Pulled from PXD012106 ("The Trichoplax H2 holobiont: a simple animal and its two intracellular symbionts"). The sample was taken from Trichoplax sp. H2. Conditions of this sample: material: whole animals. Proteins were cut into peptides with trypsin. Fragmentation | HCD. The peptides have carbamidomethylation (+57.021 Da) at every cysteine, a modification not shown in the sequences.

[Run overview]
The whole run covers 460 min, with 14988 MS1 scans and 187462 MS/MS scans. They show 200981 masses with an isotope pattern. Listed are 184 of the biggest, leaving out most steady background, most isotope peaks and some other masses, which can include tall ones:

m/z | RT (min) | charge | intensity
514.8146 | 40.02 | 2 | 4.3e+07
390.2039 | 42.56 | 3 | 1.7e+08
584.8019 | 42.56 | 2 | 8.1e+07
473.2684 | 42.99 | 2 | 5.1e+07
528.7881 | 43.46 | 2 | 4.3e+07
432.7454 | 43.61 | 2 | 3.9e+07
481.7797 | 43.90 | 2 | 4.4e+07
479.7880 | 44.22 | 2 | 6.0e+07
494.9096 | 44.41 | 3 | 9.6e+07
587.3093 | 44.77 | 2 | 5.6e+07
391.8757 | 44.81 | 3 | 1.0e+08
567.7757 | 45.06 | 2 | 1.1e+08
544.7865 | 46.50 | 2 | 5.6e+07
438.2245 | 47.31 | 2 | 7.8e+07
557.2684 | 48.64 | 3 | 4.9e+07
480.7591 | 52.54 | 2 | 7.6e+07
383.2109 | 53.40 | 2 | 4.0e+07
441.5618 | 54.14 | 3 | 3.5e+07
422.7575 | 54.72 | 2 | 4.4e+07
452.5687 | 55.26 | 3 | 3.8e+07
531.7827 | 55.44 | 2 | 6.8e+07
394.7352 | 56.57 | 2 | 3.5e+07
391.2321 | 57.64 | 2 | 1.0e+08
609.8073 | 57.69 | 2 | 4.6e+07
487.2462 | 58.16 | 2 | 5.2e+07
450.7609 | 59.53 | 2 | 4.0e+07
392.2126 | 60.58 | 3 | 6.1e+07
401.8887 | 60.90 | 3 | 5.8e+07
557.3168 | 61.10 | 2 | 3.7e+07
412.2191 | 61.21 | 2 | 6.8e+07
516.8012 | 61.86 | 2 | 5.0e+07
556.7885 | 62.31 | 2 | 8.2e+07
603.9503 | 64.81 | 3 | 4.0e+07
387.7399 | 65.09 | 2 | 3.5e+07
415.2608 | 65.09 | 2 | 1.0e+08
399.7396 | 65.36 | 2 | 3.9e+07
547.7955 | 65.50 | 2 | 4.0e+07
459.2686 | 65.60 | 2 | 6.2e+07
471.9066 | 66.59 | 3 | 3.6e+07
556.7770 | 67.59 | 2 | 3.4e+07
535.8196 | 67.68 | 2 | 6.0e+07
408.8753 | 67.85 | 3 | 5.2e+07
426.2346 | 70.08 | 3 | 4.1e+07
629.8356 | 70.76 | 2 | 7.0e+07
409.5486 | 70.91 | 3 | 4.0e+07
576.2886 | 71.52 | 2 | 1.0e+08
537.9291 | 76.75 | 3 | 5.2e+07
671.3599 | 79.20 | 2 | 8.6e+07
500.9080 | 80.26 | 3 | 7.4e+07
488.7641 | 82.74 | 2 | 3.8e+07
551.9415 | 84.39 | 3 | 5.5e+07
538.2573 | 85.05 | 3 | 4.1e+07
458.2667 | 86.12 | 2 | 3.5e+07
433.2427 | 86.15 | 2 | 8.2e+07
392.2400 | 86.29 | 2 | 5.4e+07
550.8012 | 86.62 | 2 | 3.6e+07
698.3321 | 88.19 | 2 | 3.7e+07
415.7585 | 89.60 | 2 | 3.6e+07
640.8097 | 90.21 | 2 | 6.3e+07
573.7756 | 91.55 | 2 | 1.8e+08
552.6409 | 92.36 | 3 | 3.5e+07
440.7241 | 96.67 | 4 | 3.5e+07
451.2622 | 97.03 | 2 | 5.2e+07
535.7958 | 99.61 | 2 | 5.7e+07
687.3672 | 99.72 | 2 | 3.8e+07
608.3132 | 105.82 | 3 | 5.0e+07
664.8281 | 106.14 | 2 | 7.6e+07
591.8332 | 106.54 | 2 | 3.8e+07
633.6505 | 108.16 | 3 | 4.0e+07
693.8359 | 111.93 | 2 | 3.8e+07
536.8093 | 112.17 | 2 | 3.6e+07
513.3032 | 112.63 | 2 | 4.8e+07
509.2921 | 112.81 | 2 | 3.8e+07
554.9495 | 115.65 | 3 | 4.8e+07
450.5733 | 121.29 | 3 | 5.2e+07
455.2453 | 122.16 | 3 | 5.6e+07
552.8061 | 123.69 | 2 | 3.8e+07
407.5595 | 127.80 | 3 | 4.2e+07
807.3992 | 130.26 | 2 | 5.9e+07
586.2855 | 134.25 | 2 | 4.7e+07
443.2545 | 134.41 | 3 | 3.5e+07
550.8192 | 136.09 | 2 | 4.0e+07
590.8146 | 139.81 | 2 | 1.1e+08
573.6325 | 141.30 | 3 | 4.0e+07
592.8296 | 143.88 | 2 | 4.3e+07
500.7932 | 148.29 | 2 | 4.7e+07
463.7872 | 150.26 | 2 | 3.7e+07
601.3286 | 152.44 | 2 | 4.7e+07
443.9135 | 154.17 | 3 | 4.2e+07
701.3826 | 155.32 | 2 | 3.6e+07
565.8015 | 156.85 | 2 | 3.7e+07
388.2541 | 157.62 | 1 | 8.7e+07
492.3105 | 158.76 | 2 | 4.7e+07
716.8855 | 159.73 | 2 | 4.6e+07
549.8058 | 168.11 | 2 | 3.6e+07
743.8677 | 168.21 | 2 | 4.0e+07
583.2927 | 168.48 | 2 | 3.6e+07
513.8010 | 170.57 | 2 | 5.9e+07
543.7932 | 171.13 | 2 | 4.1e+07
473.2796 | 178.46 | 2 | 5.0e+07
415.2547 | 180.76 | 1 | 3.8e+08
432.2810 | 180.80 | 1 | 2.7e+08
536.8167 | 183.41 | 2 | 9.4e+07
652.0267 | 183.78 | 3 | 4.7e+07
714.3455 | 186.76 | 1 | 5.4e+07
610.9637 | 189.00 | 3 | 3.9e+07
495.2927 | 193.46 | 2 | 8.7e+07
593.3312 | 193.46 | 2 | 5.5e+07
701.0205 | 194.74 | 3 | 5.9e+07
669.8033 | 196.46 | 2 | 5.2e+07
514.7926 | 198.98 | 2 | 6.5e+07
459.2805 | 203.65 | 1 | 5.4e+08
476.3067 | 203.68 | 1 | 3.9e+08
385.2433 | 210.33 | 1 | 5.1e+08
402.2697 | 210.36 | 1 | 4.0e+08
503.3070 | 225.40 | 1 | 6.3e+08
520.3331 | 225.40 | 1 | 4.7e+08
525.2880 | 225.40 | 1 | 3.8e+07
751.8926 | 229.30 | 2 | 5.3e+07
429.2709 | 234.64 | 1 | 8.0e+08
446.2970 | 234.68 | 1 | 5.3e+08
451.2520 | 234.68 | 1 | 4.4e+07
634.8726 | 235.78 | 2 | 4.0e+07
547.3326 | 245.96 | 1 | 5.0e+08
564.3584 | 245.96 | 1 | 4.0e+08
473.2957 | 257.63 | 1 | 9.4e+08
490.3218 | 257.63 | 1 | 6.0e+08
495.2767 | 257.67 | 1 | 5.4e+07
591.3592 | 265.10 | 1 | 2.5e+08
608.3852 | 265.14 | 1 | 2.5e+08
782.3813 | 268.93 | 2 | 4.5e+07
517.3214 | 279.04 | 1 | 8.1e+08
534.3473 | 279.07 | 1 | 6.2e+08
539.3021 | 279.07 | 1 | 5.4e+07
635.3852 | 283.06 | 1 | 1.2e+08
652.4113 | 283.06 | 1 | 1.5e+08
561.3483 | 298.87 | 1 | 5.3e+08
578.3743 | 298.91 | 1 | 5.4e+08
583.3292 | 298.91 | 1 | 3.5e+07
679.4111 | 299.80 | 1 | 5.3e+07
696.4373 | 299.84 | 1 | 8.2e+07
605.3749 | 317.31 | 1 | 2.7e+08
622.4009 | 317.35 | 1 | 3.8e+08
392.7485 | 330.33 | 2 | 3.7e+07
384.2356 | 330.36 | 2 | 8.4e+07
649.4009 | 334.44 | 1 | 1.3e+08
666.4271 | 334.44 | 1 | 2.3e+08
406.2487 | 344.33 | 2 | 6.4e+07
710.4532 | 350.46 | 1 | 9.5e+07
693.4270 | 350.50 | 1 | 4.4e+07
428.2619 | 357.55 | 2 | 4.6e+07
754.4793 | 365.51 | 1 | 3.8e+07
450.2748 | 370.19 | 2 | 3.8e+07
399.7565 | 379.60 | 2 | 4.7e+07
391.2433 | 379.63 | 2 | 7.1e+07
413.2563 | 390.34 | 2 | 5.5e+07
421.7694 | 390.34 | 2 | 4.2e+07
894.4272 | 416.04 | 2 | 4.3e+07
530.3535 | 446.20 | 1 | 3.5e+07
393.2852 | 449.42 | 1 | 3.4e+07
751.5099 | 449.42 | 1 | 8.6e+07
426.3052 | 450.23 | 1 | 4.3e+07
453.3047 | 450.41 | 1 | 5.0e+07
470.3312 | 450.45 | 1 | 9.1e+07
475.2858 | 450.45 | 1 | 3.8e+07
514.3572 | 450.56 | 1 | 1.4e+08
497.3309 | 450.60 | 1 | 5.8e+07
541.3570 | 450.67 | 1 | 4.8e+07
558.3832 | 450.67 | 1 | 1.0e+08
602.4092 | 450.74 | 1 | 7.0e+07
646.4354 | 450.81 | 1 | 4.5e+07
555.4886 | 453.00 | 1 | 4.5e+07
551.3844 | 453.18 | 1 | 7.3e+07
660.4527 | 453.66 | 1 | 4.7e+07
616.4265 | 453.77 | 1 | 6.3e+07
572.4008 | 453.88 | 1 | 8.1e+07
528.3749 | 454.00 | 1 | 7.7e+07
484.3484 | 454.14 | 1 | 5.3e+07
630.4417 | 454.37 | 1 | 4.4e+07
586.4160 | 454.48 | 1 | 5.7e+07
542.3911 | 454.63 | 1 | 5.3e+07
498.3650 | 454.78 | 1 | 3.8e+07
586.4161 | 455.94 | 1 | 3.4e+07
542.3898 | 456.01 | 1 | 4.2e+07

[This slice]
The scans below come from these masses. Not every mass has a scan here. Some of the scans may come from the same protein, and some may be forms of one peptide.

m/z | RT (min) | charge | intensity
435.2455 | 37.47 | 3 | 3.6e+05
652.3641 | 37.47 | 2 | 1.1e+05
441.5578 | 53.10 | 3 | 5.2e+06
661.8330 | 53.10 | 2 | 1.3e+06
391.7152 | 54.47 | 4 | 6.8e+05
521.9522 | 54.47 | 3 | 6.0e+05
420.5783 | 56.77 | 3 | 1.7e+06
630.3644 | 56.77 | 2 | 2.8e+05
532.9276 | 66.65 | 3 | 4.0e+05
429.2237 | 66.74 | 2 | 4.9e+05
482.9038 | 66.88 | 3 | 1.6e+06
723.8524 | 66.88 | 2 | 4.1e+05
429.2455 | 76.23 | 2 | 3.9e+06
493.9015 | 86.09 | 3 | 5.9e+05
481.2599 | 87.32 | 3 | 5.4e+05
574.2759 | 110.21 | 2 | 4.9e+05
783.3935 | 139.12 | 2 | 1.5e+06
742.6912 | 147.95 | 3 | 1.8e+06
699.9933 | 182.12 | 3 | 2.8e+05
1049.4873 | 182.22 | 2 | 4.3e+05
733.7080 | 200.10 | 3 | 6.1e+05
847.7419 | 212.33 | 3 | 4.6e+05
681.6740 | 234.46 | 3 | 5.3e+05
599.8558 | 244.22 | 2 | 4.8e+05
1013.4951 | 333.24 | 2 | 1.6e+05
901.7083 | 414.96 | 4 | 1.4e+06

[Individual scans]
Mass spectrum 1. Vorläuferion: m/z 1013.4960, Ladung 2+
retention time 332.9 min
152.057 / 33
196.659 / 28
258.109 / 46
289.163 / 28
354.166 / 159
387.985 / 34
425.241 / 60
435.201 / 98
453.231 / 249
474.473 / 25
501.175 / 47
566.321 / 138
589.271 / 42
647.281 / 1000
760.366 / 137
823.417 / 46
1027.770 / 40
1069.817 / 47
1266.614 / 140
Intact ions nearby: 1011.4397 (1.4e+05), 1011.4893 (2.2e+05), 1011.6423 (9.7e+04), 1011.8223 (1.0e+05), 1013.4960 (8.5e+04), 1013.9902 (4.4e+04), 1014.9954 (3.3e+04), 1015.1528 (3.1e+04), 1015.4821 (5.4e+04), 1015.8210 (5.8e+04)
Possible sequences:
1) (-17.03)-QIEVLQESENIIPDCQK [90%]
Source protein: Tubulin-specific chaperone A (TRIADDRAFT_54517, B3RS94, Trichoplax adhaerens)
Assignments: y3 435.201, y5 647.281, y6 760.366, b3 354.166, b4 453.231, b5 566.321, b7 823.417, b11 1266.614, a4 425.241, internal QE 258.109, internal PDCQ 501.175

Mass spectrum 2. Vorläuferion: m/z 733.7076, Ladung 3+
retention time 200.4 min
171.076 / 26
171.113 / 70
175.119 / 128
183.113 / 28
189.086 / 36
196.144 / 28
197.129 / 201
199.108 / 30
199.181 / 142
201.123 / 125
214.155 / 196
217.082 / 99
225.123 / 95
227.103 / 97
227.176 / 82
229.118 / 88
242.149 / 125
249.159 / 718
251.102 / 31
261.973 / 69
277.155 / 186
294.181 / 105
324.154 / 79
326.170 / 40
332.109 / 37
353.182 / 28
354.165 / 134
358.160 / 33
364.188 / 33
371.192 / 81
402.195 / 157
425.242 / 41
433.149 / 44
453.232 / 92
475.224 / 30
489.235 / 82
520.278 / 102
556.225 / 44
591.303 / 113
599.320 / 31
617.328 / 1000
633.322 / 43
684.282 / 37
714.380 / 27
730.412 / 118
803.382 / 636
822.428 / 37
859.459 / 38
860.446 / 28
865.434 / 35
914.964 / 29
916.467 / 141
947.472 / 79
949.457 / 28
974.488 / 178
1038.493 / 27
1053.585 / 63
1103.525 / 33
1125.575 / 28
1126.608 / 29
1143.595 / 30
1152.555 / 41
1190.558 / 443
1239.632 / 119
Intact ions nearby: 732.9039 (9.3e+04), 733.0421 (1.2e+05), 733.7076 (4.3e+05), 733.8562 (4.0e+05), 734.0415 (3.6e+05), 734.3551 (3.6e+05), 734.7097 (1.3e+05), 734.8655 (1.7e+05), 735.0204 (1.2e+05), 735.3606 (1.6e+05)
Possible sequences:
1) QIEVLQESENIIPDCQKR [90%]
Source protein: Tubulin-specific chaperone A (TRIADDRAFT_54517, B3RS94, Trichoplax adhaerens)
Assignments: y1 175.119, y4 591.303, y6 803.382, y6(2+) 402.195, y7 916.467, y9 1143.595, y14(2+) 865.434, y15(2+) 914.964, b2 242.149, b3 371.192, y9-H2O 1125.575, b2-NH3 225.123, b3-H2O 353.182, b3-NH3 354.165, b4-NH3 453.232, b7-H2O 822.428, b10-H2O 1152.555, a2 214.155, internal IPD 326.170
Apparently also in the isolation window: LYSEDELPPEFK/2 at m/z 733.86, with b2 277.155, y2 294.181, b3 364.188, y4 520.278, y5 617.328, y6 730.412, y7 859.459, y8 974.488, y9 1103.525, y10 1190.558

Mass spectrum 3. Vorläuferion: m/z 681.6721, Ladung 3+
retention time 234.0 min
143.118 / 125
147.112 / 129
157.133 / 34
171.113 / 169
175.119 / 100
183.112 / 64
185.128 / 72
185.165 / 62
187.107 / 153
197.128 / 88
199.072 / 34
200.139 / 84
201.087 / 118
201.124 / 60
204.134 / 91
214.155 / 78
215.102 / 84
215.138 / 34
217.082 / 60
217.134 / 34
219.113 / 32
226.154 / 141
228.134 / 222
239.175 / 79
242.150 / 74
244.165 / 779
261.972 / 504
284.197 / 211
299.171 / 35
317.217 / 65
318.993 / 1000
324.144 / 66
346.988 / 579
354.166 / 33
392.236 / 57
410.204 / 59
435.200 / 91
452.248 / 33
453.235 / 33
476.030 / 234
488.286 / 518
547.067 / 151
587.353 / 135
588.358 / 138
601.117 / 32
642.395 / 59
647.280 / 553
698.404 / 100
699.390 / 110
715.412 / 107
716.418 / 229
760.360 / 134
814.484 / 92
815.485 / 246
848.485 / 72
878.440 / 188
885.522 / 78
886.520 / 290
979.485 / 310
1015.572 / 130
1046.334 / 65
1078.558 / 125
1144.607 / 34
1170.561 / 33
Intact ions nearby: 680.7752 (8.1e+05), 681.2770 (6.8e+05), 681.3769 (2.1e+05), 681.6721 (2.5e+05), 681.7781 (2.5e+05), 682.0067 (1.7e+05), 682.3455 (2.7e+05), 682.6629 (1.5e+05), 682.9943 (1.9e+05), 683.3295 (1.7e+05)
Compared with scan 1, this peptide measures about 17.02 Da heavier. Shared peaks include scan 1's y3, y5 and y6.
Possible sequences:
1) QIEVLQESENIIPDCQK [90%]
Source protein: Tubulin-specific chaperone A (TRIADDRAFT_54517, B3RS94, Trichoplax adhaerens)
Assignments: y1 147.112, y3 435.200, y5 647.280, y5(2+) 324.144, y6 760.360, b2 242.150, b10 1170.561, b3-NH3 354.166, b4-H2O 452.248, b4-NH3 453.235, a2 214.155

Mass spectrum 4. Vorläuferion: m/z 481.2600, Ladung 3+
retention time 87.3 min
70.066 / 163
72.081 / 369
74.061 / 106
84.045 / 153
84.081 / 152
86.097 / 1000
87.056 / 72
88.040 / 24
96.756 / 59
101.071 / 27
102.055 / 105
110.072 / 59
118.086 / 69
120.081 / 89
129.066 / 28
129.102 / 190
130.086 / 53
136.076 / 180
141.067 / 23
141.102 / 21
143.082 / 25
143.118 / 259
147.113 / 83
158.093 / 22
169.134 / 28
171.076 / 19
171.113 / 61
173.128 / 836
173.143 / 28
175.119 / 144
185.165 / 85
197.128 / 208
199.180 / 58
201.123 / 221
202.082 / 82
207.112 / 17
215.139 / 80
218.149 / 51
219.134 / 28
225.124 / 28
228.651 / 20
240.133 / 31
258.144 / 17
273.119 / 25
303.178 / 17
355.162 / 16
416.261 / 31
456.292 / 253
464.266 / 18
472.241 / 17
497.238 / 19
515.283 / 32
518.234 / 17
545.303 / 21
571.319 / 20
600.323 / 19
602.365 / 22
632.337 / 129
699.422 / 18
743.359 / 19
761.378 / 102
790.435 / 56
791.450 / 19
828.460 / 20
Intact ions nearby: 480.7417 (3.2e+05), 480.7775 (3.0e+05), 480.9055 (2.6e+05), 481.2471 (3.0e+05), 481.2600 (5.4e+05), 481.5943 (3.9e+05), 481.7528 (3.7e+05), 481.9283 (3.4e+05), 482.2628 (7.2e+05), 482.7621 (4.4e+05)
Possible sequences:
1) ELSNAVEKDPALR [99%]
Source protein: Transcription factor CBF/NF-Y/archaeal histone domain-containing protein (TRIADDRAFT_58930, B3S426, Trichoplax adhaerens)
Assignments: y1 175.119, y4 456.292, y4(2+) 228.651, y5 571.319, y6 699.422, y7 828.460, y8(2+) 464.266, y11(2+) 600.323, b7 743.359, y1-NH3 158.093, b2-H2O 225.124, b5-H2O 497.238, a1 102.055, a2 215.139, internal SNA 273.119, internal VEKD 472.241, imm. P 70.066, imm. V 72.081, imm. E-H2O 84.045, imm. K-NH3 84.081, imm. L/I 86.097, imm. N 87.056, imm. D 88.040

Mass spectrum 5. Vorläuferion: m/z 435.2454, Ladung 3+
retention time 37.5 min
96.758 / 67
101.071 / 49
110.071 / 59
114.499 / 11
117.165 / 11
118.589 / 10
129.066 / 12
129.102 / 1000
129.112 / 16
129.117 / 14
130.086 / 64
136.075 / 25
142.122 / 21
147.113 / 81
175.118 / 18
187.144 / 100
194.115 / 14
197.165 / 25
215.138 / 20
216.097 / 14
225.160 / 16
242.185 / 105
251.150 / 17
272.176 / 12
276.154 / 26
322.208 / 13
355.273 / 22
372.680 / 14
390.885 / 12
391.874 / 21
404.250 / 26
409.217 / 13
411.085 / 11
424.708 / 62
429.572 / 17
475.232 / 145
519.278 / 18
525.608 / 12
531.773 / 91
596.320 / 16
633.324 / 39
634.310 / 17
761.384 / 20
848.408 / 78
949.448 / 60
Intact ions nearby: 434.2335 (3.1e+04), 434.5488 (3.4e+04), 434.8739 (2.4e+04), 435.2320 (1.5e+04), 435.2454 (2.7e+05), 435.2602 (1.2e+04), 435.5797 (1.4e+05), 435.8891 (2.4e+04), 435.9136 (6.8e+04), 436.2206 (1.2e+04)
Possible sequences:
1) LKITSQNDKEK [99%]
Source protein: leucine--tRNA ligase (TRIADDRAFT_61696, B3SBQ2, Trichoplax adhaerens)
Assignments: y1 147.113, y2 276.154, y3 404.250, y4 519.278, y5 633.324, y6 761.384, y7 848.408, y7(2+) 424.708, y8 949.448, y8(2+) 475.232, y9(2+) 531.773, b2 242.185, b3 355.273, b5(2+) 272.176, y1-H2O 129.102, y1-NH3 130.086, y3-NH3(2+) 194.115, y6-NH3(2+) 372.680, b2-NH3 225.160, precursor-NH3(3+) 429.572, imm. Q 101.071

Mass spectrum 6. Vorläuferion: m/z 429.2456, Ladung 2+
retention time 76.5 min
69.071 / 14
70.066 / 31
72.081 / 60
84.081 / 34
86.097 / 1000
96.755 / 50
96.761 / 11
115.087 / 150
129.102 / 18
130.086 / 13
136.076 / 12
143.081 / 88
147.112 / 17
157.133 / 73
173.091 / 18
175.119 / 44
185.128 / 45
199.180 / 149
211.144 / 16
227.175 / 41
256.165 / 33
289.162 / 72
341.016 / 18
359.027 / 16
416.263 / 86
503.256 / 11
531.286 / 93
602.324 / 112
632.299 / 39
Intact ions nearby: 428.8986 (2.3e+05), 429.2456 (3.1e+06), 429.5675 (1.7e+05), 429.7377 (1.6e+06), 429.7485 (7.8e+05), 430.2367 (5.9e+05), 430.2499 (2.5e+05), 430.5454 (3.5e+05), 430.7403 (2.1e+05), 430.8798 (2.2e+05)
Possible sequences:
1) AAIADLQR [98%]
Source protein: Tubulin-specific chaperone A (TRIADDRAFT_54517, B3RS94, Trichoplax adhaerens)
Assignments: y1 175.119, y3 416.263, y4 531.286, y5 602.324, b2 143.081, b3 256.165, a2 115.087, internal AI-CO 157.133, internal AI 185.128, imm. L/I 86.097

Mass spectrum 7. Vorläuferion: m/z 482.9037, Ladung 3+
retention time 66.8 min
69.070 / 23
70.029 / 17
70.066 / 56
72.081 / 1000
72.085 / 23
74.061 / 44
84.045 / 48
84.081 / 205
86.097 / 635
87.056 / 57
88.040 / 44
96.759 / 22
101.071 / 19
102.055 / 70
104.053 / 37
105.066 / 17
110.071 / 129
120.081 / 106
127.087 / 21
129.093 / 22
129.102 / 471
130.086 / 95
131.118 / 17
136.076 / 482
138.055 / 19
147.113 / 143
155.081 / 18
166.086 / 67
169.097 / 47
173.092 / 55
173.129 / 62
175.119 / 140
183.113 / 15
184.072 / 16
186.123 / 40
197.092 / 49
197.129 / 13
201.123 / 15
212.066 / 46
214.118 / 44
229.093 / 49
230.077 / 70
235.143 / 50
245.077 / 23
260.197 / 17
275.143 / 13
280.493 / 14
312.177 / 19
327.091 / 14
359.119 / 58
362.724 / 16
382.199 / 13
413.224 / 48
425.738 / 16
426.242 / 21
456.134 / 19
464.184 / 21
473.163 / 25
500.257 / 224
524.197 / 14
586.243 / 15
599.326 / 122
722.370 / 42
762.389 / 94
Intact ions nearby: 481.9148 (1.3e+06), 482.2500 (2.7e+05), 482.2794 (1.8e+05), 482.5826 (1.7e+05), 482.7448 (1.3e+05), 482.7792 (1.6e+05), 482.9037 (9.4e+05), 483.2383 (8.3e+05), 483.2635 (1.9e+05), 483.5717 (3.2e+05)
Possible sequences:
1) VNNDEIYVSTHR [99%]
Source protein: leucine--tRNA ligase (TRIADDRAFT_61696, B3SBQ2, Trichoplax adhaerens)
Assignments: y1 175.119, y2 312.177, y3 413.224, y4 500.257, y5 599.326, y6 762.389, b2 214.118, b2-NH3 197.092, a2 186.123, internal NN 229.093, internal ND 230.077, internal DE 245.077, internal NDE 359.119, internal NNDE 473.163, imm. V 72.081, imm. T 74.061, imm. E-H2O 84.045, imm. L/I 86.097, imm. N 87.056, imm. D 88.040, imm. E 102.055, imm. H 110.071, imm. Y 136.076

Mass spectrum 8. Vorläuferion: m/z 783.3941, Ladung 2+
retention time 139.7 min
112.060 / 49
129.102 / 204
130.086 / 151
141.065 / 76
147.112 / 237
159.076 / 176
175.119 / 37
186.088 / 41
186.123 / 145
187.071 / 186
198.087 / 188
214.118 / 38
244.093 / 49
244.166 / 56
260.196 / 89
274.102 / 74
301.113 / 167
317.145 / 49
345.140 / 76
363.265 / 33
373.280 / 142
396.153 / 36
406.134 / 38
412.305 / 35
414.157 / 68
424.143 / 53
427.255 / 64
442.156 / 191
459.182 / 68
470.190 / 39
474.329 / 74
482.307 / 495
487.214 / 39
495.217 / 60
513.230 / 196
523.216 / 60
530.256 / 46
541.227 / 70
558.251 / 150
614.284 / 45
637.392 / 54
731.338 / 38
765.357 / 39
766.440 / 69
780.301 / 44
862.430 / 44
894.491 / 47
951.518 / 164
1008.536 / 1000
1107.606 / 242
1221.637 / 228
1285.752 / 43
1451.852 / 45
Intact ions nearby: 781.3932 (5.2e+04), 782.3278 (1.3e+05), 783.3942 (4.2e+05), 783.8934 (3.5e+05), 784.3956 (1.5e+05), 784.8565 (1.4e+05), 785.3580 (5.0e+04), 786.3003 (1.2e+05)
Possible sequences:
1) ASGENVGGQEYTLIK [99%]
Source protein: leucine--tRNA ligase (TRIADDRAFT_61696, B3SBQ2, Trichoplax adhaerens)
Assignments: y1 147.112, y2 260.196, y3 373.280, y4 474.329, y5 637.392, y6 766.440, y7 894.491, y8 951.518, y9 1008.536, y10 1107.606, y11 1221.637, b2 159.076, b4 345.140, b5 459.182, b6 558.251, y1-H2O 129.102, y1-NH3 130.086, b2-H2O 141.065, b3-H2O 198.087, b5-NH3 442.156, b6-NH3 541.227, a4 317.145, a6 530.256, internal GQ 186.088, internal NV-CO 186.123, internal GE 187.071, internal NV 214.118, internal EN 244.093, internal SGE 274.102, internal GEN 301.113

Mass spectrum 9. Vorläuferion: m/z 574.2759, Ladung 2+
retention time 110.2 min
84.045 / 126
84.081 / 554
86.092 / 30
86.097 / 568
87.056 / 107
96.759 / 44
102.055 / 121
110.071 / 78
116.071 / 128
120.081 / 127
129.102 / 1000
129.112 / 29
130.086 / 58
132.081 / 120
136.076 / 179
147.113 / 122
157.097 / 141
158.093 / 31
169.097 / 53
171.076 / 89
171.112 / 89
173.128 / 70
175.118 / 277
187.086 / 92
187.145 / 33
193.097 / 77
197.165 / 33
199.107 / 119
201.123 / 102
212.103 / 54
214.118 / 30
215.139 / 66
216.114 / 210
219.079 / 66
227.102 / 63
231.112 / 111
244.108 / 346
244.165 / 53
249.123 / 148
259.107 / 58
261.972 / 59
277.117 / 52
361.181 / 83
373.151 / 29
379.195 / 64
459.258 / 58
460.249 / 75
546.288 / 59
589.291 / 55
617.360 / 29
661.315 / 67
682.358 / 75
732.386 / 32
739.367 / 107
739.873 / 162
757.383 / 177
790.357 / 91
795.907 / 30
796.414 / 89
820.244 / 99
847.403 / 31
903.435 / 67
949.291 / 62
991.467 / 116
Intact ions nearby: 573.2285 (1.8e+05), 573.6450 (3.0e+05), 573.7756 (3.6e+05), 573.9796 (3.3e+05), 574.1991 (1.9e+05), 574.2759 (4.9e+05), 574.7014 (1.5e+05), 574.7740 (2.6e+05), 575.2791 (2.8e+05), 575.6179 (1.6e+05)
Possible sequences:
1) EFNPAEVGER [90%]
Source protein: leucine--tRNA ligase (TRIADDRAFT_61696, B3SBQ2, Trichoplax adhaerens)
Assignments: y1 175.118, y3 361.181, y4 460.249, y5 589.291, y7 757.383, y7(2+) 379.195, b2 277.117, y1-NH3 158.093, y7-H2O 739.367, b2-H2O 259.107, b3-H2O 373.151, a1 102.055, a2 249.123, imm. E-H2O 84.045, imm. N 87.056, imm. F 120.081, imm. R 129.112
Apparently also in the isolation window: GWLEDSPNTK/2 at m/z 573.78, with y1 147.113, b2 244.108, y4 459.258, y5 546.288, y6 661.315, y7 790.357, y8 903.435

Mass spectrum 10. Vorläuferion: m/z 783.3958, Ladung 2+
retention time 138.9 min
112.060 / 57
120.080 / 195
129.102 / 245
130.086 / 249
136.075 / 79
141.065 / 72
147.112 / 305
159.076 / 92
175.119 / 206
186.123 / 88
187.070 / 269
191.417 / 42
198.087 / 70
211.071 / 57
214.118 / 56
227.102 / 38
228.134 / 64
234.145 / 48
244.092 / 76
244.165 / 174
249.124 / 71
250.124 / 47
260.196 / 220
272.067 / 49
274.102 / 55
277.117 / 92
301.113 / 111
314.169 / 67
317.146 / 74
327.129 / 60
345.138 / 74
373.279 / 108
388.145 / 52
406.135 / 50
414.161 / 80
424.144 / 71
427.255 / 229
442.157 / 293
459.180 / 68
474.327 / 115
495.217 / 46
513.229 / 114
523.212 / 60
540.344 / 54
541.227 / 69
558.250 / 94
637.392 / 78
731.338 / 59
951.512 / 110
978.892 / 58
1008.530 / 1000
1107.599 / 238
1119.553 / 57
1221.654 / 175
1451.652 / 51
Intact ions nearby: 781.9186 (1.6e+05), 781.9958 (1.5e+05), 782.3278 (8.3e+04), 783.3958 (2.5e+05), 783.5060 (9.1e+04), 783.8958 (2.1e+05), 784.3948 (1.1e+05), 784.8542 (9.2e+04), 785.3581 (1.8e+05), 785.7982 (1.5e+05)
The same precursor as scan 8. Recurring here: scan 8's y2, y3, y4, y5, y8, y9, y10 and y11.
Possible sequences:
1) ASGENVGGQEYTLIK [99%]
Source protein: leucine--tRNA ligase (TRIADDRAFT_61696, B3SBQ2, Trichoplax adhaerens)
Assignments: y1 147.112, y2 260.196, y3 373.279, y4 474.327, y5 637.392, y8 951.512, y9 1008.530, y10 1107.599, y11 1221.654, b2 159.076, b4 345.138, b5 459.180, b6 558.250, y1-H2O 129.102, y1-NH3 130.086, b2-H2O 141.065, b3-H2O 198.087, b4-H2O 327.129, b5-NH3 442.157, b6-NH3 541.227, a4 317.146, internal NV-CO 186.123, internal GE 187.070, internal NV 214.118, internal EN 244.092, internal SGE 274.102, internal GEN 301.113, internal SGEN 388.145, imm. Y 136.075

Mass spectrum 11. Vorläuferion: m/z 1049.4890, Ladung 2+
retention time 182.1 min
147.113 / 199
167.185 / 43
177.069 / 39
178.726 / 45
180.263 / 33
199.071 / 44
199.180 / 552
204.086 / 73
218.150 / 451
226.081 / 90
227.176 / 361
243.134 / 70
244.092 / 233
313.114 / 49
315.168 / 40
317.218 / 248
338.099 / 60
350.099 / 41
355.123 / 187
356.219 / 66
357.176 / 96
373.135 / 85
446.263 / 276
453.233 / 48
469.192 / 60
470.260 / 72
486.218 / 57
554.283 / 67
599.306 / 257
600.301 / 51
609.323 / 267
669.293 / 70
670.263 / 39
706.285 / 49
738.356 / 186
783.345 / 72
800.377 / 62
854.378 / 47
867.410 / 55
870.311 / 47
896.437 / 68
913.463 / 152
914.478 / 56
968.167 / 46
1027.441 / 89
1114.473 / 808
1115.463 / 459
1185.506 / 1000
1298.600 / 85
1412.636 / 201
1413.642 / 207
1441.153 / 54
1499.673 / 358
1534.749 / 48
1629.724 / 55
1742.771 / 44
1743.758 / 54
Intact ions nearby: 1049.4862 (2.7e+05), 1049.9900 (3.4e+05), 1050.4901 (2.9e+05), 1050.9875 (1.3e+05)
Possible sequences:
1) LLENESNLASCEEYEVAK [99%]
Source protein: Tubulin-specific chaperone A (TRIADDRAFT_54517, B3RS94, Trichoplax adhaerens)
Assignments: y1 147.113, y2 218.150, y3 317.218, y4 446.263, y5 609.323, y7 867.410, y8 1027.441, y9 1114.473, y10 1185.506, y11 1298.600, y12 1412.636, y13 1499.673, y15 1742.771, b2 227.176, b3 356.219, b4 470.260, b5 599.306, b7 800.377, b8 913.463, b4-NH3 453.233, b7-NH3 783.345, b8-NH3 896.437, a2 199.180, internal EN-H2O 226.081, internal LE 243.134, internal EN 244.092, internal SNL 315.168, internal ENE-H2O 355.123, internal LEN 357.176, internal ENE 373.135, internal LENE 486.218, y12 isotope 1413.642

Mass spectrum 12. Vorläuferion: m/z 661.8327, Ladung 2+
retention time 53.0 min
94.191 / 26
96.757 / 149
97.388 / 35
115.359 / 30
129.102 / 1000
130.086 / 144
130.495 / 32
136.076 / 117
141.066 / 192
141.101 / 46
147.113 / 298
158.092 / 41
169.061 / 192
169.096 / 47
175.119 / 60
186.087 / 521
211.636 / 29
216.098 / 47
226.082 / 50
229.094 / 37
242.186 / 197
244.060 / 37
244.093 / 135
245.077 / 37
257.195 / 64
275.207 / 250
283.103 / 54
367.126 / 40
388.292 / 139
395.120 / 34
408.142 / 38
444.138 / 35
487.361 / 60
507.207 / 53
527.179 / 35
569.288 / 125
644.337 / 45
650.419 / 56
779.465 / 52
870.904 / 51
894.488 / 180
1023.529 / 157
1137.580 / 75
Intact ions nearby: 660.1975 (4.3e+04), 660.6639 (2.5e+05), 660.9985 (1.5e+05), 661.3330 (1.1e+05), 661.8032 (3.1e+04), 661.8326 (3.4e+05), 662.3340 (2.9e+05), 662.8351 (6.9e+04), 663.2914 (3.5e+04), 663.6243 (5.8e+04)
Possible sequences:
1) ANNEDEYVIKK [99%]
Source protein: Tubulin-specific chaperone A (TRIADDRAFT_54517, B3RS94, Trichoplax adhaerens)
Assignments: y1 147.113, y2 275.207, y3 388.292, y4 487.361, y5 650.419, y6 779.465, y7 894.488, y8 1023.529, y9 1137.580, y9(2+) 569.288, b2 186.087, y1-H2O 129.102, y1-NH3 130.086, y2-H2O 257.195, b2-NH3 169.061, b3-NH3 283.103, b5-NH3 527.179, a2 158.092, internal NE-CO 216.098, internal NE-H2O 226.082, internal NN 229.094, internal IK 242.186, internal NE 244.093, internal ED 245.077, internal DEY 408.142, internal DEYV 507.207, imm. Y 136.076

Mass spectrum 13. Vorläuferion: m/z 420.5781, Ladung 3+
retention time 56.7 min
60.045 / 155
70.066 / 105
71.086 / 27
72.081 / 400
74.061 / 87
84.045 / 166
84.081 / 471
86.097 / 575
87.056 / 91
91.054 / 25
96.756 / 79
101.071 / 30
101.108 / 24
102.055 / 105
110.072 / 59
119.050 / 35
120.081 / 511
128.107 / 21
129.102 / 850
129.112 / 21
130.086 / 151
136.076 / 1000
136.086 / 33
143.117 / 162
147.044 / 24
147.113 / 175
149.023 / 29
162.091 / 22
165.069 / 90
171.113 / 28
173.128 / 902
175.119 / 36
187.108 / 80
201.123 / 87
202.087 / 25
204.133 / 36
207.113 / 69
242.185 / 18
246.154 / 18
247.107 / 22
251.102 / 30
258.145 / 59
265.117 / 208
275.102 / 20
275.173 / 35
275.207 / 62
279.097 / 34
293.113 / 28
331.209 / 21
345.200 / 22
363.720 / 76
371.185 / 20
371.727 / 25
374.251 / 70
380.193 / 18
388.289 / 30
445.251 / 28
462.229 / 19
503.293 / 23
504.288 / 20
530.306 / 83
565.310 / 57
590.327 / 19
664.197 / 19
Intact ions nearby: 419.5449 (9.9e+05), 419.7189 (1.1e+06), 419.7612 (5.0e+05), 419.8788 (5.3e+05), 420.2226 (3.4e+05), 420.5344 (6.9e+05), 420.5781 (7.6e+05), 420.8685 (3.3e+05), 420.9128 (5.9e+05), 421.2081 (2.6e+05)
Possible sequences:
1) SLGLKDEEIKK [98%]
Source protein: leucine--tRNA ligase (TRIADDRAFT_61696, B3SBQ2, Trichoplax adhaerens)
Assignments: y1 147.113, y1(2+) 74.061, y2 275.207, y3 388.289, y7(2+) 445.251, y9(2+) 530.306, b2 201.123, b3 258.145, y1-H2O 129.102, y1-NH3 130.086, a1 60.045, a2 173.128, imm. E-H2O 84.045, imm. K-NH3 84.081, imm. L/I 86.097, imm. K 101.108, imm. E 102.055

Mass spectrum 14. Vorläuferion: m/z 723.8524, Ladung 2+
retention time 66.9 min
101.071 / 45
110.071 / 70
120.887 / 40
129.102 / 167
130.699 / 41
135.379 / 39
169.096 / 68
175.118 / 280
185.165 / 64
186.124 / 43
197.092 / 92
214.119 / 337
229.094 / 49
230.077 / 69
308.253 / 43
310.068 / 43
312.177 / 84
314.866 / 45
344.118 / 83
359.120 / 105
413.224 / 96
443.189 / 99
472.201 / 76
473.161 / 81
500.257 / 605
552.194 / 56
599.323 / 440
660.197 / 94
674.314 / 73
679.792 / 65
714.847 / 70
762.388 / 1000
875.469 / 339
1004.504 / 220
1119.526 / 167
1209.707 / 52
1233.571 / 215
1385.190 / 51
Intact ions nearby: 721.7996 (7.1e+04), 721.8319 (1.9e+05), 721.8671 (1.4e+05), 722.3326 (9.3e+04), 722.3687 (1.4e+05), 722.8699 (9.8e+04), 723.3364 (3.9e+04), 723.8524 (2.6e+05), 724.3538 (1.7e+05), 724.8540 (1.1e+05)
The same neutral mass as scan 7, in a different charge state and at about the same time. The peaks in common include scan 7's b2, y1, y2, y3, y4, y5 and y6.
Possible sequences:
1) VNNDEIYVSTHR [99%]
Source protein: leucine--tRNA ligase (TRIADDRAFT_61696, B3SBQ2, Trichoplax adhaerens)
Assignments: y1 175.118, y2 312.177, y3 413.224, y4 500.257, y5 599.323, y6 762.388, y7 875.469, y8 1004.504, y9 1119.526, y10 1233.571, y11(2+) 674.314, b2 214.119, b4 443.189, b2-NH3 197.092, a2 186.124, precursor-H2O(2+) 714.847, internal NN 229.094, internal ND 230.077, internal NND 344.118, internal NDE 359.120, internal NDEI 472.201, internal NNDE 473.161, imm. H 110.071

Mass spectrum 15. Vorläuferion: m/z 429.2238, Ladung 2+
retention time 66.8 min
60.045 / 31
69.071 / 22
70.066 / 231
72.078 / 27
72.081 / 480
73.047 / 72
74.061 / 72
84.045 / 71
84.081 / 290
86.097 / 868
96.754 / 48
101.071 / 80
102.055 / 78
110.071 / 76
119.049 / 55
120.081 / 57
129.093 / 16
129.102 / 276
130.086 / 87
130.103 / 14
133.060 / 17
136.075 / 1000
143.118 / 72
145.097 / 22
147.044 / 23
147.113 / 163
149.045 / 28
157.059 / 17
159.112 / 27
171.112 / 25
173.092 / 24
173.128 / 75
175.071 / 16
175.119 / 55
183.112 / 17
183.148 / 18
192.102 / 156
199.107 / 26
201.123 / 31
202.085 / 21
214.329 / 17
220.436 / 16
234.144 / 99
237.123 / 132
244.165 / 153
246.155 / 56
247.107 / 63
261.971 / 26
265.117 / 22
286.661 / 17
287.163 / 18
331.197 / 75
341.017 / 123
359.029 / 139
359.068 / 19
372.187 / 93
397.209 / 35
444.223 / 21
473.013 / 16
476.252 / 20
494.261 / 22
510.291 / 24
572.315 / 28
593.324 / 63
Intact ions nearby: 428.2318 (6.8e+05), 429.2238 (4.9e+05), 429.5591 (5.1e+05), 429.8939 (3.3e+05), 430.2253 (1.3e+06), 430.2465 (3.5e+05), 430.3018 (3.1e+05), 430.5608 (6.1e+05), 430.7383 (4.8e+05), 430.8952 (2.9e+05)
Possible sequences:
1) YTVYSPK [99%]
Source protein: leucine--tRNA ligase (TRIADDRAFT_61696, B3SBQ2, Trichoplax adhaerens)
Assignments: y1 147.113, y2 244.165, y3 331.197, y4 494.261, y5 593.324, b2 265.117, y1-H2O 129.102, y1-NH3 130.086, y4-H2O 476.252, b2-H2O 247.107, a2 237.123, internal TV-CO 173.128, internal TV-H2O 183.112, internal TV 201.123, imm. S 60.045, imm. P 70.066, imm. V 72.081, imm. T 74.061, imm. K-NH3 84.081, imm. Y 136.075

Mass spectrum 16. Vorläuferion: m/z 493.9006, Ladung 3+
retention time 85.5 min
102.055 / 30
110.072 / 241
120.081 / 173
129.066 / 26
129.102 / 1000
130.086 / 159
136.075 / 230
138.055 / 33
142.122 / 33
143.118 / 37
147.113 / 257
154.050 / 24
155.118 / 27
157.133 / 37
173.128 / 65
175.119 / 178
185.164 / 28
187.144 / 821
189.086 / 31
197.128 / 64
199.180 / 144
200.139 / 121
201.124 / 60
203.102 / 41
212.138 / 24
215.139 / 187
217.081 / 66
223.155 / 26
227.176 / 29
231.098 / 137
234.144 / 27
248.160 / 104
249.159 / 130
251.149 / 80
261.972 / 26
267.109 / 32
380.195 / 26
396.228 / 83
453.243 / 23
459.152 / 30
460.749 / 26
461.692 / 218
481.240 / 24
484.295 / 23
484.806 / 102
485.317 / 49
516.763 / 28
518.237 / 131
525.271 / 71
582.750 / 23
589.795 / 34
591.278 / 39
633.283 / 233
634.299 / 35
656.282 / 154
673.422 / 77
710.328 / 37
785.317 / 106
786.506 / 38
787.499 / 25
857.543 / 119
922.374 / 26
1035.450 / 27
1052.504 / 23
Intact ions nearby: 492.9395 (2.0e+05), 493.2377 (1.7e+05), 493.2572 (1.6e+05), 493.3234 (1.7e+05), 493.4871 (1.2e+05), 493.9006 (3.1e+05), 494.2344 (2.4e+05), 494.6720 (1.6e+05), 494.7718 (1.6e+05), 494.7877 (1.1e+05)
Possible sequences:
1) TITELHEYACSR [99%]
Source protein: leucine--tRNA ligase (TRIADDRAFT_61696, B3SBQ2, Trichoplax adhaerens)
Assignments: y1 175.119, y5 656.282, y6 785.317, y7 922.374, y7(2+) 461.692, y8 1035.450, y8(2+) 518.237, y9(2+) 582.750, y10(2+) 633.283, b2 215.139, b2-H2O 197.128, a2 187.144, internal TE-CO 203.102, internal LH-CO 223.155, internal TE 231.098, internal LH 251.149, internal HE 267.109, internal ELH 380.195, internal TELH 481.240, imm. E 102.055, imm. H 110.072, imm. Y 136.075

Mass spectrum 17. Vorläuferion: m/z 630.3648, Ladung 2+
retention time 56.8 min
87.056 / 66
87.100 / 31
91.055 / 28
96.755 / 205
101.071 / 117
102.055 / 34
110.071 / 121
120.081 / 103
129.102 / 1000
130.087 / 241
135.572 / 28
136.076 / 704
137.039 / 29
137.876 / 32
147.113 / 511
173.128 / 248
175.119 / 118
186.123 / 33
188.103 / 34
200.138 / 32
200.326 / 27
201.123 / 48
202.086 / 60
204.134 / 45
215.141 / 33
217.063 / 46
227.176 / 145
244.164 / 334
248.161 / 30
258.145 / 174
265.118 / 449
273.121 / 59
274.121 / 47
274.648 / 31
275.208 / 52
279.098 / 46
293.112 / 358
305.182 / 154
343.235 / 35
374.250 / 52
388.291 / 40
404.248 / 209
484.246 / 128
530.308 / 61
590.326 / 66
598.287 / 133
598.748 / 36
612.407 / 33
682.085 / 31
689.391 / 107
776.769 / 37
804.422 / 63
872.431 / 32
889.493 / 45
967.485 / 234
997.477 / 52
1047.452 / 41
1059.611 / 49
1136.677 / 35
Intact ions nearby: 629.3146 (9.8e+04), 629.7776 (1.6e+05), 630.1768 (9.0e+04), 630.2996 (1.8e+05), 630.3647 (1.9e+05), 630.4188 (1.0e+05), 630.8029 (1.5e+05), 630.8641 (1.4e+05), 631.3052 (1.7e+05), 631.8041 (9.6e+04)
Same neutral mass as scan 13, at another charge and at about the same time. Shared peaks include scan 13's b2, b3, y1, y2, y3 and y9(2+).
Possible sequences:
1) SLGLKDEEIKK [99%]
Source protein: leucine--tRNA ligase (TRIADDRAFT_61696, B3SBQ2, Trichoplax adhaerens)
Assignments: y1 147.113, y2 275.208, y3 388.291, y7 889.493, y9 1059.611, y9(2+) 530.308, b2 201.123, b3 258.145, b8 872.431, y1-H2O 129.102, y1-NH3 130.087, a2 173.128, imm. E 102.055

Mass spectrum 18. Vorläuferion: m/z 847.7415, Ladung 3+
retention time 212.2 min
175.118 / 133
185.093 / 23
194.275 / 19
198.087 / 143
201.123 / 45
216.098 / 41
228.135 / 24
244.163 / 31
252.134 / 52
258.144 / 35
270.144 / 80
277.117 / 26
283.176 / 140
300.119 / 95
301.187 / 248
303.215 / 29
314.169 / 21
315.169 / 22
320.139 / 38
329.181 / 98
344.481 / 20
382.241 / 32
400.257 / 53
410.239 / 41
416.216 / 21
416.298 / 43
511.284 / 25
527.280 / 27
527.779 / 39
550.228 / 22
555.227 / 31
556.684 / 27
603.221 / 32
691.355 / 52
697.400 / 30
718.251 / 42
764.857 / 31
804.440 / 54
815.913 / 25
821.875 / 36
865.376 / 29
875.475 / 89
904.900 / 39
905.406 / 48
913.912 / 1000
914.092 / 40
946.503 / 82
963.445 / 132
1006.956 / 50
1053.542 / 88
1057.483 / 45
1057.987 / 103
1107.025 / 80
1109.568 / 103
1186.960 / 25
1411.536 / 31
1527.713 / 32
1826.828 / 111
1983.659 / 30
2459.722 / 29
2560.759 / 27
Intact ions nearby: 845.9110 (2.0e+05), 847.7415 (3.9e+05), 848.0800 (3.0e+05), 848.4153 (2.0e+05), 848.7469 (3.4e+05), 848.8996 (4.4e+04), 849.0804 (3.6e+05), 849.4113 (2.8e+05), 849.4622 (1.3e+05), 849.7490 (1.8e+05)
Possible sequences:
1) GTGIVTSVPSDSTDDYAALCDIKR [99%]
Source protein: leucine--tRNA ligase (TRIADDRAFT_61696, B3SBQ2, Trichoplax adhaerens)
Assignments: y1 175.118, y2 303.215, y3 416.298, y5 691.355, y6 804.440, y7 875.475, y8 946.503, y9 1109.568, y13 1527.713, y14(2+) 821.875, y15(2+) 865.376, y16 1826.828, y16(2+) 913.912, y17(2+) 963.445, y18(2+) 1006.956, y19(2+) 1057.483, y20(2+) 1107.025, b3 216.098, b4 329.181, y16-H2O(2+) 904.900, y16-NH3(2+) 905.406, b3-H2O 198.087, b5-H2O 410.239, b6-H2O 511.284, b8-H2O 697.400, a4 301.187, internal PS 185.093, internal VT 201.123, internal PSD 300.119, internal PSDSTD 603.221, y19(2+) isotope 1057.987

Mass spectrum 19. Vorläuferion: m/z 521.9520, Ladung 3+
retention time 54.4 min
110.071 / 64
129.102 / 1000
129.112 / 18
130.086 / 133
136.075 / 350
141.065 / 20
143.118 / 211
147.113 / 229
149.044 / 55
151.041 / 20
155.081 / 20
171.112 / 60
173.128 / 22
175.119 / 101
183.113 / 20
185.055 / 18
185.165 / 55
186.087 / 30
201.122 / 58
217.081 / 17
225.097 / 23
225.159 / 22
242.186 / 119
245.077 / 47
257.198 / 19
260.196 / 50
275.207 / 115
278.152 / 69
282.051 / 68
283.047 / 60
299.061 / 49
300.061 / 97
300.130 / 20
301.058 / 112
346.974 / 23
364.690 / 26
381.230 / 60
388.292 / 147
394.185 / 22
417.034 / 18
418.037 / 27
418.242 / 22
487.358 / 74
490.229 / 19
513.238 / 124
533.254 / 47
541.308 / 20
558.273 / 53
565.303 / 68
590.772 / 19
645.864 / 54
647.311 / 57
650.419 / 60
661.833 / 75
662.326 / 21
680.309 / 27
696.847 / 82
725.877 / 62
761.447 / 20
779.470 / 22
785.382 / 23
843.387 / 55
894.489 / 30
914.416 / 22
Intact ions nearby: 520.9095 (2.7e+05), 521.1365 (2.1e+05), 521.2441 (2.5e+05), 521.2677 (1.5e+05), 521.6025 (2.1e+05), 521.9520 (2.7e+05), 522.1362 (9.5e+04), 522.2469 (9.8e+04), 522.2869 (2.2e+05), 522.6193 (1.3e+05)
Relative to scan 12, this peptide measures about 241.18 Da heavier. Shared peaks include scan 12's y1, y2, y3, y4, y5, y6 and y7.
Possible sequences:
1) LKANNEDEYVIKK [99%]
Source protein: Tubulin-specific chaperone A (TRIADDRAFT_54517, B3RS94, Trichoplax adhaerens)
Assignments: y1 147.113, y2 275.207, y3 388.292, y4 487.358, y5 650.419, y6 779.470, y7 894.489, y11(2+) 661.833, y12(2+) 725.877, b2 242.186, b5 541.308, b7 785.382, b8 914.416, y1-H2O 129.102, y1-NH3 130.086, y2-H2O 257.198, y6-H2O 761.447, y6-H2O(2+) 381.230, b2-NH3 225.159, internal ANN 300.130, imm. Y 136.075

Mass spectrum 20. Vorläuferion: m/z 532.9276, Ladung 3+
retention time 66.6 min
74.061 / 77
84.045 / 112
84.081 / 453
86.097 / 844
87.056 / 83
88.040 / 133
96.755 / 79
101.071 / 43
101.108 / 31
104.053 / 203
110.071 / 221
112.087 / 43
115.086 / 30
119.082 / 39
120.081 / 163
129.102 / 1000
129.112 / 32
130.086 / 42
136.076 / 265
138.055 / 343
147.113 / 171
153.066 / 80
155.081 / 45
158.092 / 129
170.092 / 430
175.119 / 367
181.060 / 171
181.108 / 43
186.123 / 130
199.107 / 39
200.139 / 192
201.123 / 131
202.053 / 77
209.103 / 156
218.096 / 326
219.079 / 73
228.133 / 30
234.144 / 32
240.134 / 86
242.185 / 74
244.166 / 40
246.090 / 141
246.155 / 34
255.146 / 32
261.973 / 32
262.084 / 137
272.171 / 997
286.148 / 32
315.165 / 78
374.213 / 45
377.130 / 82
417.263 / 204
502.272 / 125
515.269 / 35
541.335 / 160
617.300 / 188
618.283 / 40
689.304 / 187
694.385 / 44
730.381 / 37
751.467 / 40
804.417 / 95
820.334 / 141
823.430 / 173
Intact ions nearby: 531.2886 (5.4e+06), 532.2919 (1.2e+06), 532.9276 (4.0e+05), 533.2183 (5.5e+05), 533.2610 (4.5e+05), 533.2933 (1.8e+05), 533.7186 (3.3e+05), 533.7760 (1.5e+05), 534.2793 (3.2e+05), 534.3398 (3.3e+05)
Possible sequences:
1) AM(+15.99)YEKEVIDQQAR [99%]
Source protein: Tubulin-specific chaperone A (TRIADDRAFT_54517, B3RS94, Trichoplax adhaerens)
Assignments: y1 175.119, y2 246.155, y3 374.213, y4 502.272, y5 617.300, y6 730.381, b2 219.079, y1-NH3 158.092, b2-CH4SO 155.081, imm. E-H2O 84.045, imm. K-NH3 84.081, imm. L/I 86.097, imm. D 88.040, imm. Q 101.071, imm. K 101.108, imm. M 104.053, imm. R-NH3 112.087, imm. R 129.112, imm. Y 136.076

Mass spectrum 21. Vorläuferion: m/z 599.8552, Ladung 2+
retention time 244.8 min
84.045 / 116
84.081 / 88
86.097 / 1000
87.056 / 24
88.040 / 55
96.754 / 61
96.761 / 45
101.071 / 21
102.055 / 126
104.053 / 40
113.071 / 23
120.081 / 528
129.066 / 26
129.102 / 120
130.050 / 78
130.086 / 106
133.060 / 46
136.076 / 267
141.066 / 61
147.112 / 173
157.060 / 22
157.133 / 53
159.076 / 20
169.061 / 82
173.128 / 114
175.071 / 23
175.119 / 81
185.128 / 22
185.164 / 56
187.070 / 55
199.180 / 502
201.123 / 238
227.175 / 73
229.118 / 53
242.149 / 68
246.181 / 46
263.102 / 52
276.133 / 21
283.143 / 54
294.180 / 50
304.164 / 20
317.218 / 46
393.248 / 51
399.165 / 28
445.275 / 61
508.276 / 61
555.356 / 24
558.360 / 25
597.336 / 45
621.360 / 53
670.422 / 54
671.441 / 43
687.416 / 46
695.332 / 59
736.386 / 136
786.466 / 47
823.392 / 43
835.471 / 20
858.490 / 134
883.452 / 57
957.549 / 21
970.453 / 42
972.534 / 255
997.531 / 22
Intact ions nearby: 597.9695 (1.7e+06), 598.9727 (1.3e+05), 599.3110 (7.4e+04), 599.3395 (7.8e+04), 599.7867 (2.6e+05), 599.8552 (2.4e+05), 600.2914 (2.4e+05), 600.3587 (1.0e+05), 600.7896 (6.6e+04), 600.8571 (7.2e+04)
Possible sequences:
1) LIGEDLIGAGLK [95%]
Source protein: leucine--tRNA ligase (TRIADDRAFT_61696, B3SBQ2, Trichoplax adhaerens)
Assignments: y1 147.112, y3 317.218, y5 445.275, y6 558.360, y7 671.441, y8 786.466, y10 972.534, b2 227.175, y1-H2O 129.102, y1-NH3 130.086, a2 199.180, internal IGA 242.149, imm. E-H2O 84.045, imm. K-NH3 84.081, imm. L/I 86.097, imm. D 88.040, imm. E 102.055

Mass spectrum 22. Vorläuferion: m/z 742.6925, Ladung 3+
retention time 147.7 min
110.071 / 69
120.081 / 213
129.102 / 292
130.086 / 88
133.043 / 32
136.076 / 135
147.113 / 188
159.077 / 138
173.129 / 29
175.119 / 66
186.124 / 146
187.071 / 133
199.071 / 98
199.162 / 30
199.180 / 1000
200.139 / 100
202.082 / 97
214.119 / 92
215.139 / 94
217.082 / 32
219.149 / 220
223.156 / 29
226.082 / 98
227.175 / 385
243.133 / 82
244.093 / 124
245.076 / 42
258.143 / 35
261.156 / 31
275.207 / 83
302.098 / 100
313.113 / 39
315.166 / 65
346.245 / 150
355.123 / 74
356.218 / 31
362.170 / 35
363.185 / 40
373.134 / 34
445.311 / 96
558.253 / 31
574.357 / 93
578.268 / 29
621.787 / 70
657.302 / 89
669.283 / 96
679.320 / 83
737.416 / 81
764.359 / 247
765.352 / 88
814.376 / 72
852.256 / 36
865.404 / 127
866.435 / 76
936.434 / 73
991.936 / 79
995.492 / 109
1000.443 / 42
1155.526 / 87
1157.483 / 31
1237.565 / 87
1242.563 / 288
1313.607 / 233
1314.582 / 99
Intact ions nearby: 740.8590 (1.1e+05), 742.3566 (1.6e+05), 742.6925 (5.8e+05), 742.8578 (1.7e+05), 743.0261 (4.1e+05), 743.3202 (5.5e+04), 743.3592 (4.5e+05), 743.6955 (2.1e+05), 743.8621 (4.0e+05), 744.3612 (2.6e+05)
Against scan 11, this peptide measures about 128.09 Da heavier. Recurring here: scan 11's b2, b3 and y1. Moved by the same mass: that scan's y2 to 346.245 (y3 here), y3 to 445.311 (y4 here), y4 to 574.357 (y5 here), y5 to 737.416 (y6 here), y7 to 995.492 (y8 here).
Possible sequences:
1) LLENESNLASCEEYEVAKK [99%]
Source protein: Tubulin-specific chaperone A (TRIADDRAFT_54517, B3RS94, Trichoplax adhaerens)
Assignments: y1 147.113, y2 275.207, y3 346.245, y4 445.311, y4(2+) 223.156, y5 574.357, y6 737.416, y8 995.492, y9 1155.526, y9(2+) 578.268, y10 1242.563, y10(2+) 621.787, y11 1313.607, y11(2+) 657.302, y14(2+) 814.376, y17(2+) 1000.443, b2 227.175, b3 356.218, y1-H2O 129.102, y1-NH3 130.086, y17-NH3(2+) 991.936, a2 199.180, internal AS 159.077, internal ES-H2O 199.071, internal AK 200.139, internal SN 202.082, internal LE-CO 215.139, internal ES 217.082, internal EN-H2O 226.082, internal LE 243.133, internal EN 244.093, internal SNL 315.166, internal ENE-H2O 355.123, internal ENE 373.134, imm. C(cam) 133.043, imm. Y 136.076

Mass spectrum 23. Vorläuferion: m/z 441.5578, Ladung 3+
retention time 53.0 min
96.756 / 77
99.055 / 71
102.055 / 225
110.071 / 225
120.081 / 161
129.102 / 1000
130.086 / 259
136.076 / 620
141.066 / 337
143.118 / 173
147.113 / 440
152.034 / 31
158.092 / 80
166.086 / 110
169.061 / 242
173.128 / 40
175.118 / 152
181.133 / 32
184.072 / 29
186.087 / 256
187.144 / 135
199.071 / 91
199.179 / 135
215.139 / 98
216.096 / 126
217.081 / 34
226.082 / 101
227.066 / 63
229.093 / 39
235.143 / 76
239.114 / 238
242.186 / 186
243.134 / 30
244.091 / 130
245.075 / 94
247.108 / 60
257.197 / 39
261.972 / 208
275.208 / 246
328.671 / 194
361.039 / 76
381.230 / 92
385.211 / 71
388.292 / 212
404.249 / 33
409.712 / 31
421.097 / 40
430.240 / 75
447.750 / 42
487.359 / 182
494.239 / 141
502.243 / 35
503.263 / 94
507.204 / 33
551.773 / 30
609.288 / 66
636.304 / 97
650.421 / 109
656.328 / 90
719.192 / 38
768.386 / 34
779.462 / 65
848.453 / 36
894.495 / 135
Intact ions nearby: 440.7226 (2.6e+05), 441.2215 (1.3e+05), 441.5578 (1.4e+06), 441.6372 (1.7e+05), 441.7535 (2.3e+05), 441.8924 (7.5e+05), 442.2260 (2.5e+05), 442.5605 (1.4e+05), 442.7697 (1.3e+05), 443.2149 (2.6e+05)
The same neutral mass as scan 12, in a different charge state and at about the same time. Shared peaks include that scan's b2, y1, y2, y3, y4, y5, y6 and y7.
Possible sequences:
1) ANNEDEYVIKK [99%]
Source protein: Tubulin-specific chaperone A (TRIADDRAFT_54517, B3RS94, Trichoplax adhaerens)
Assignments: y1 147.113, y2 275.208, y3 388.292, y4 487.359, y5 650.421, y6 779.462, y7 894.495, y7(2+) 447.750, b2 186.087, y1-H2O 129.102, y1-NH3 130.086, y2-H2O 257.197, y6-H2O(2+) 381.230, y8-H2O(2+) 503.263, b2-NH3 169.061, a2 158.092, imm. E 102.055, imm. Y 136.076

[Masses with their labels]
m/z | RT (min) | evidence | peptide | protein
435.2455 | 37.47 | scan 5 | LKITSQNDKEK | leucine--tRNA ligase (B3SBQ2)
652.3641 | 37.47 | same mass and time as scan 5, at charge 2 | LKITSQNDKEK | leucine--tRNA ligase (B3SBQ2)
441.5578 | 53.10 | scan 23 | ANNEDEYVIKK | Tubulin-specific chaperone A (B3RS94)
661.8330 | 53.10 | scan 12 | ANNEDEYVIKK | Tubulin-specific chaperone A (B3RS94)
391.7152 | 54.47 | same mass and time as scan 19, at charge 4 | LKANNEDEYVIKK | Tubulin-specific chaperone A (B3RS94)
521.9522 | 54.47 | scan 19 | LKANNEDEYVIKK | Tubulin-specific chaperone A (B3RS94)
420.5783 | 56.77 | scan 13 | SLGLKDEEIKK | leucine--tRNA ligase (B3SBQ2)
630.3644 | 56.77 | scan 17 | SLGLKDEEIKK | leucine--tRNA ligase (B3SBQ2)
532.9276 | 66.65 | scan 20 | AM(+15.99)YEKEVIDQQAR | Tubulin-specific chaperone A (B3RS94)
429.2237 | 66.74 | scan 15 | YTVYSPK | leucine--tRNA ligase (B3SBQ2)
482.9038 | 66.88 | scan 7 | VNNDEIYVSTHR | leucine--tRNA ligase (B3SBQ2)
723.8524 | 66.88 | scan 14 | VNNDEIYVSTHR | leucine--tRNA ligase (B3SBQ2)
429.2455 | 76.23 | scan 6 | AAIADLQR | Tubulin-specific chaperone A (B3RS94)
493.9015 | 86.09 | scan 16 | TITELHEYACSR | leucine--tRNA ligase (B3SBQ2)
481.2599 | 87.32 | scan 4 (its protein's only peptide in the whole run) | ELSNAVEKDPALR | Transcription factor CBF/NF-Y/archaeal histone domain-containing protein (B3S426) (rests on one peptide)
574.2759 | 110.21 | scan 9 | EFNPAEVGER | leucine--tRNA ligase (B3SBQ2)
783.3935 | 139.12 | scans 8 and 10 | ASGENVGGQEYTLIK | leucine--tRNA ligase (B3SBQ2)
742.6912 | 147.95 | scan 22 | LLENESNLASCEEYEVAKK | Tubulin-specific chaperone A (B3RS94)
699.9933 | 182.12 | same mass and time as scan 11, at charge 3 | LLENESNLASCEEYEVAK | Tubulin-specific chaperone A (B3RS94)
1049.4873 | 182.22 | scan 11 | LLENESNLASCEEYEVAK | Tubulin-specific chaperone A (B3RS94)
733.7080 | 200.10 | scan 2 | QIEVLQESENIIPDCQKR | Tubulin-specific chaperone A (B3RS94)
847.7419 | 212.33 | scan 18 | GTGIVTSVPSDSTDDYAALCDIKR | leucine--tRNA ligase (B3SBQ2)
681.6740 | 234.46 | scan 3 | QIEVLQESENIIPDCQK | Tubulin-specific chaperone A (B3RS94)
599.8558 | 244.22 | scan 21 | LIGEDLIGAGLK | leucine--tRNA ligase (B3SBQ2)
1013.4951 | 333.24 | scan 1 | (-17.03)-QIEVLQESENIIPDCQK | Tubulin-specific chaperone A (B3RS94)
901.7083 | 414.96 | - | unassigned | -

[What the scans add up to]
- Scans 1, 2, 3, 6, 11, 12, 19, 20, 22 and 23: 8 peptides of Tubulin-specific chaperone A (TRIADDRAFT_54517, B3RS94, Trichoplax adhaerens). These scans cover residues 26-38, 42-72 and 75-101 of its 109 residues.
- Scans 5, 7, 8, 9, 10, 13, 14, 15, 16, 17, 18 and 21: 9 peptides of leucine--tRNA ligase (TRIADDRAFT_61696, B3SBQ2, Trichoplax adhaerens). These scans cover residues 120-129, 153-163, 227-233, 244-258, 308-319, 342-353, 375-398, 439-449 and 554-565 of its 1130 residues.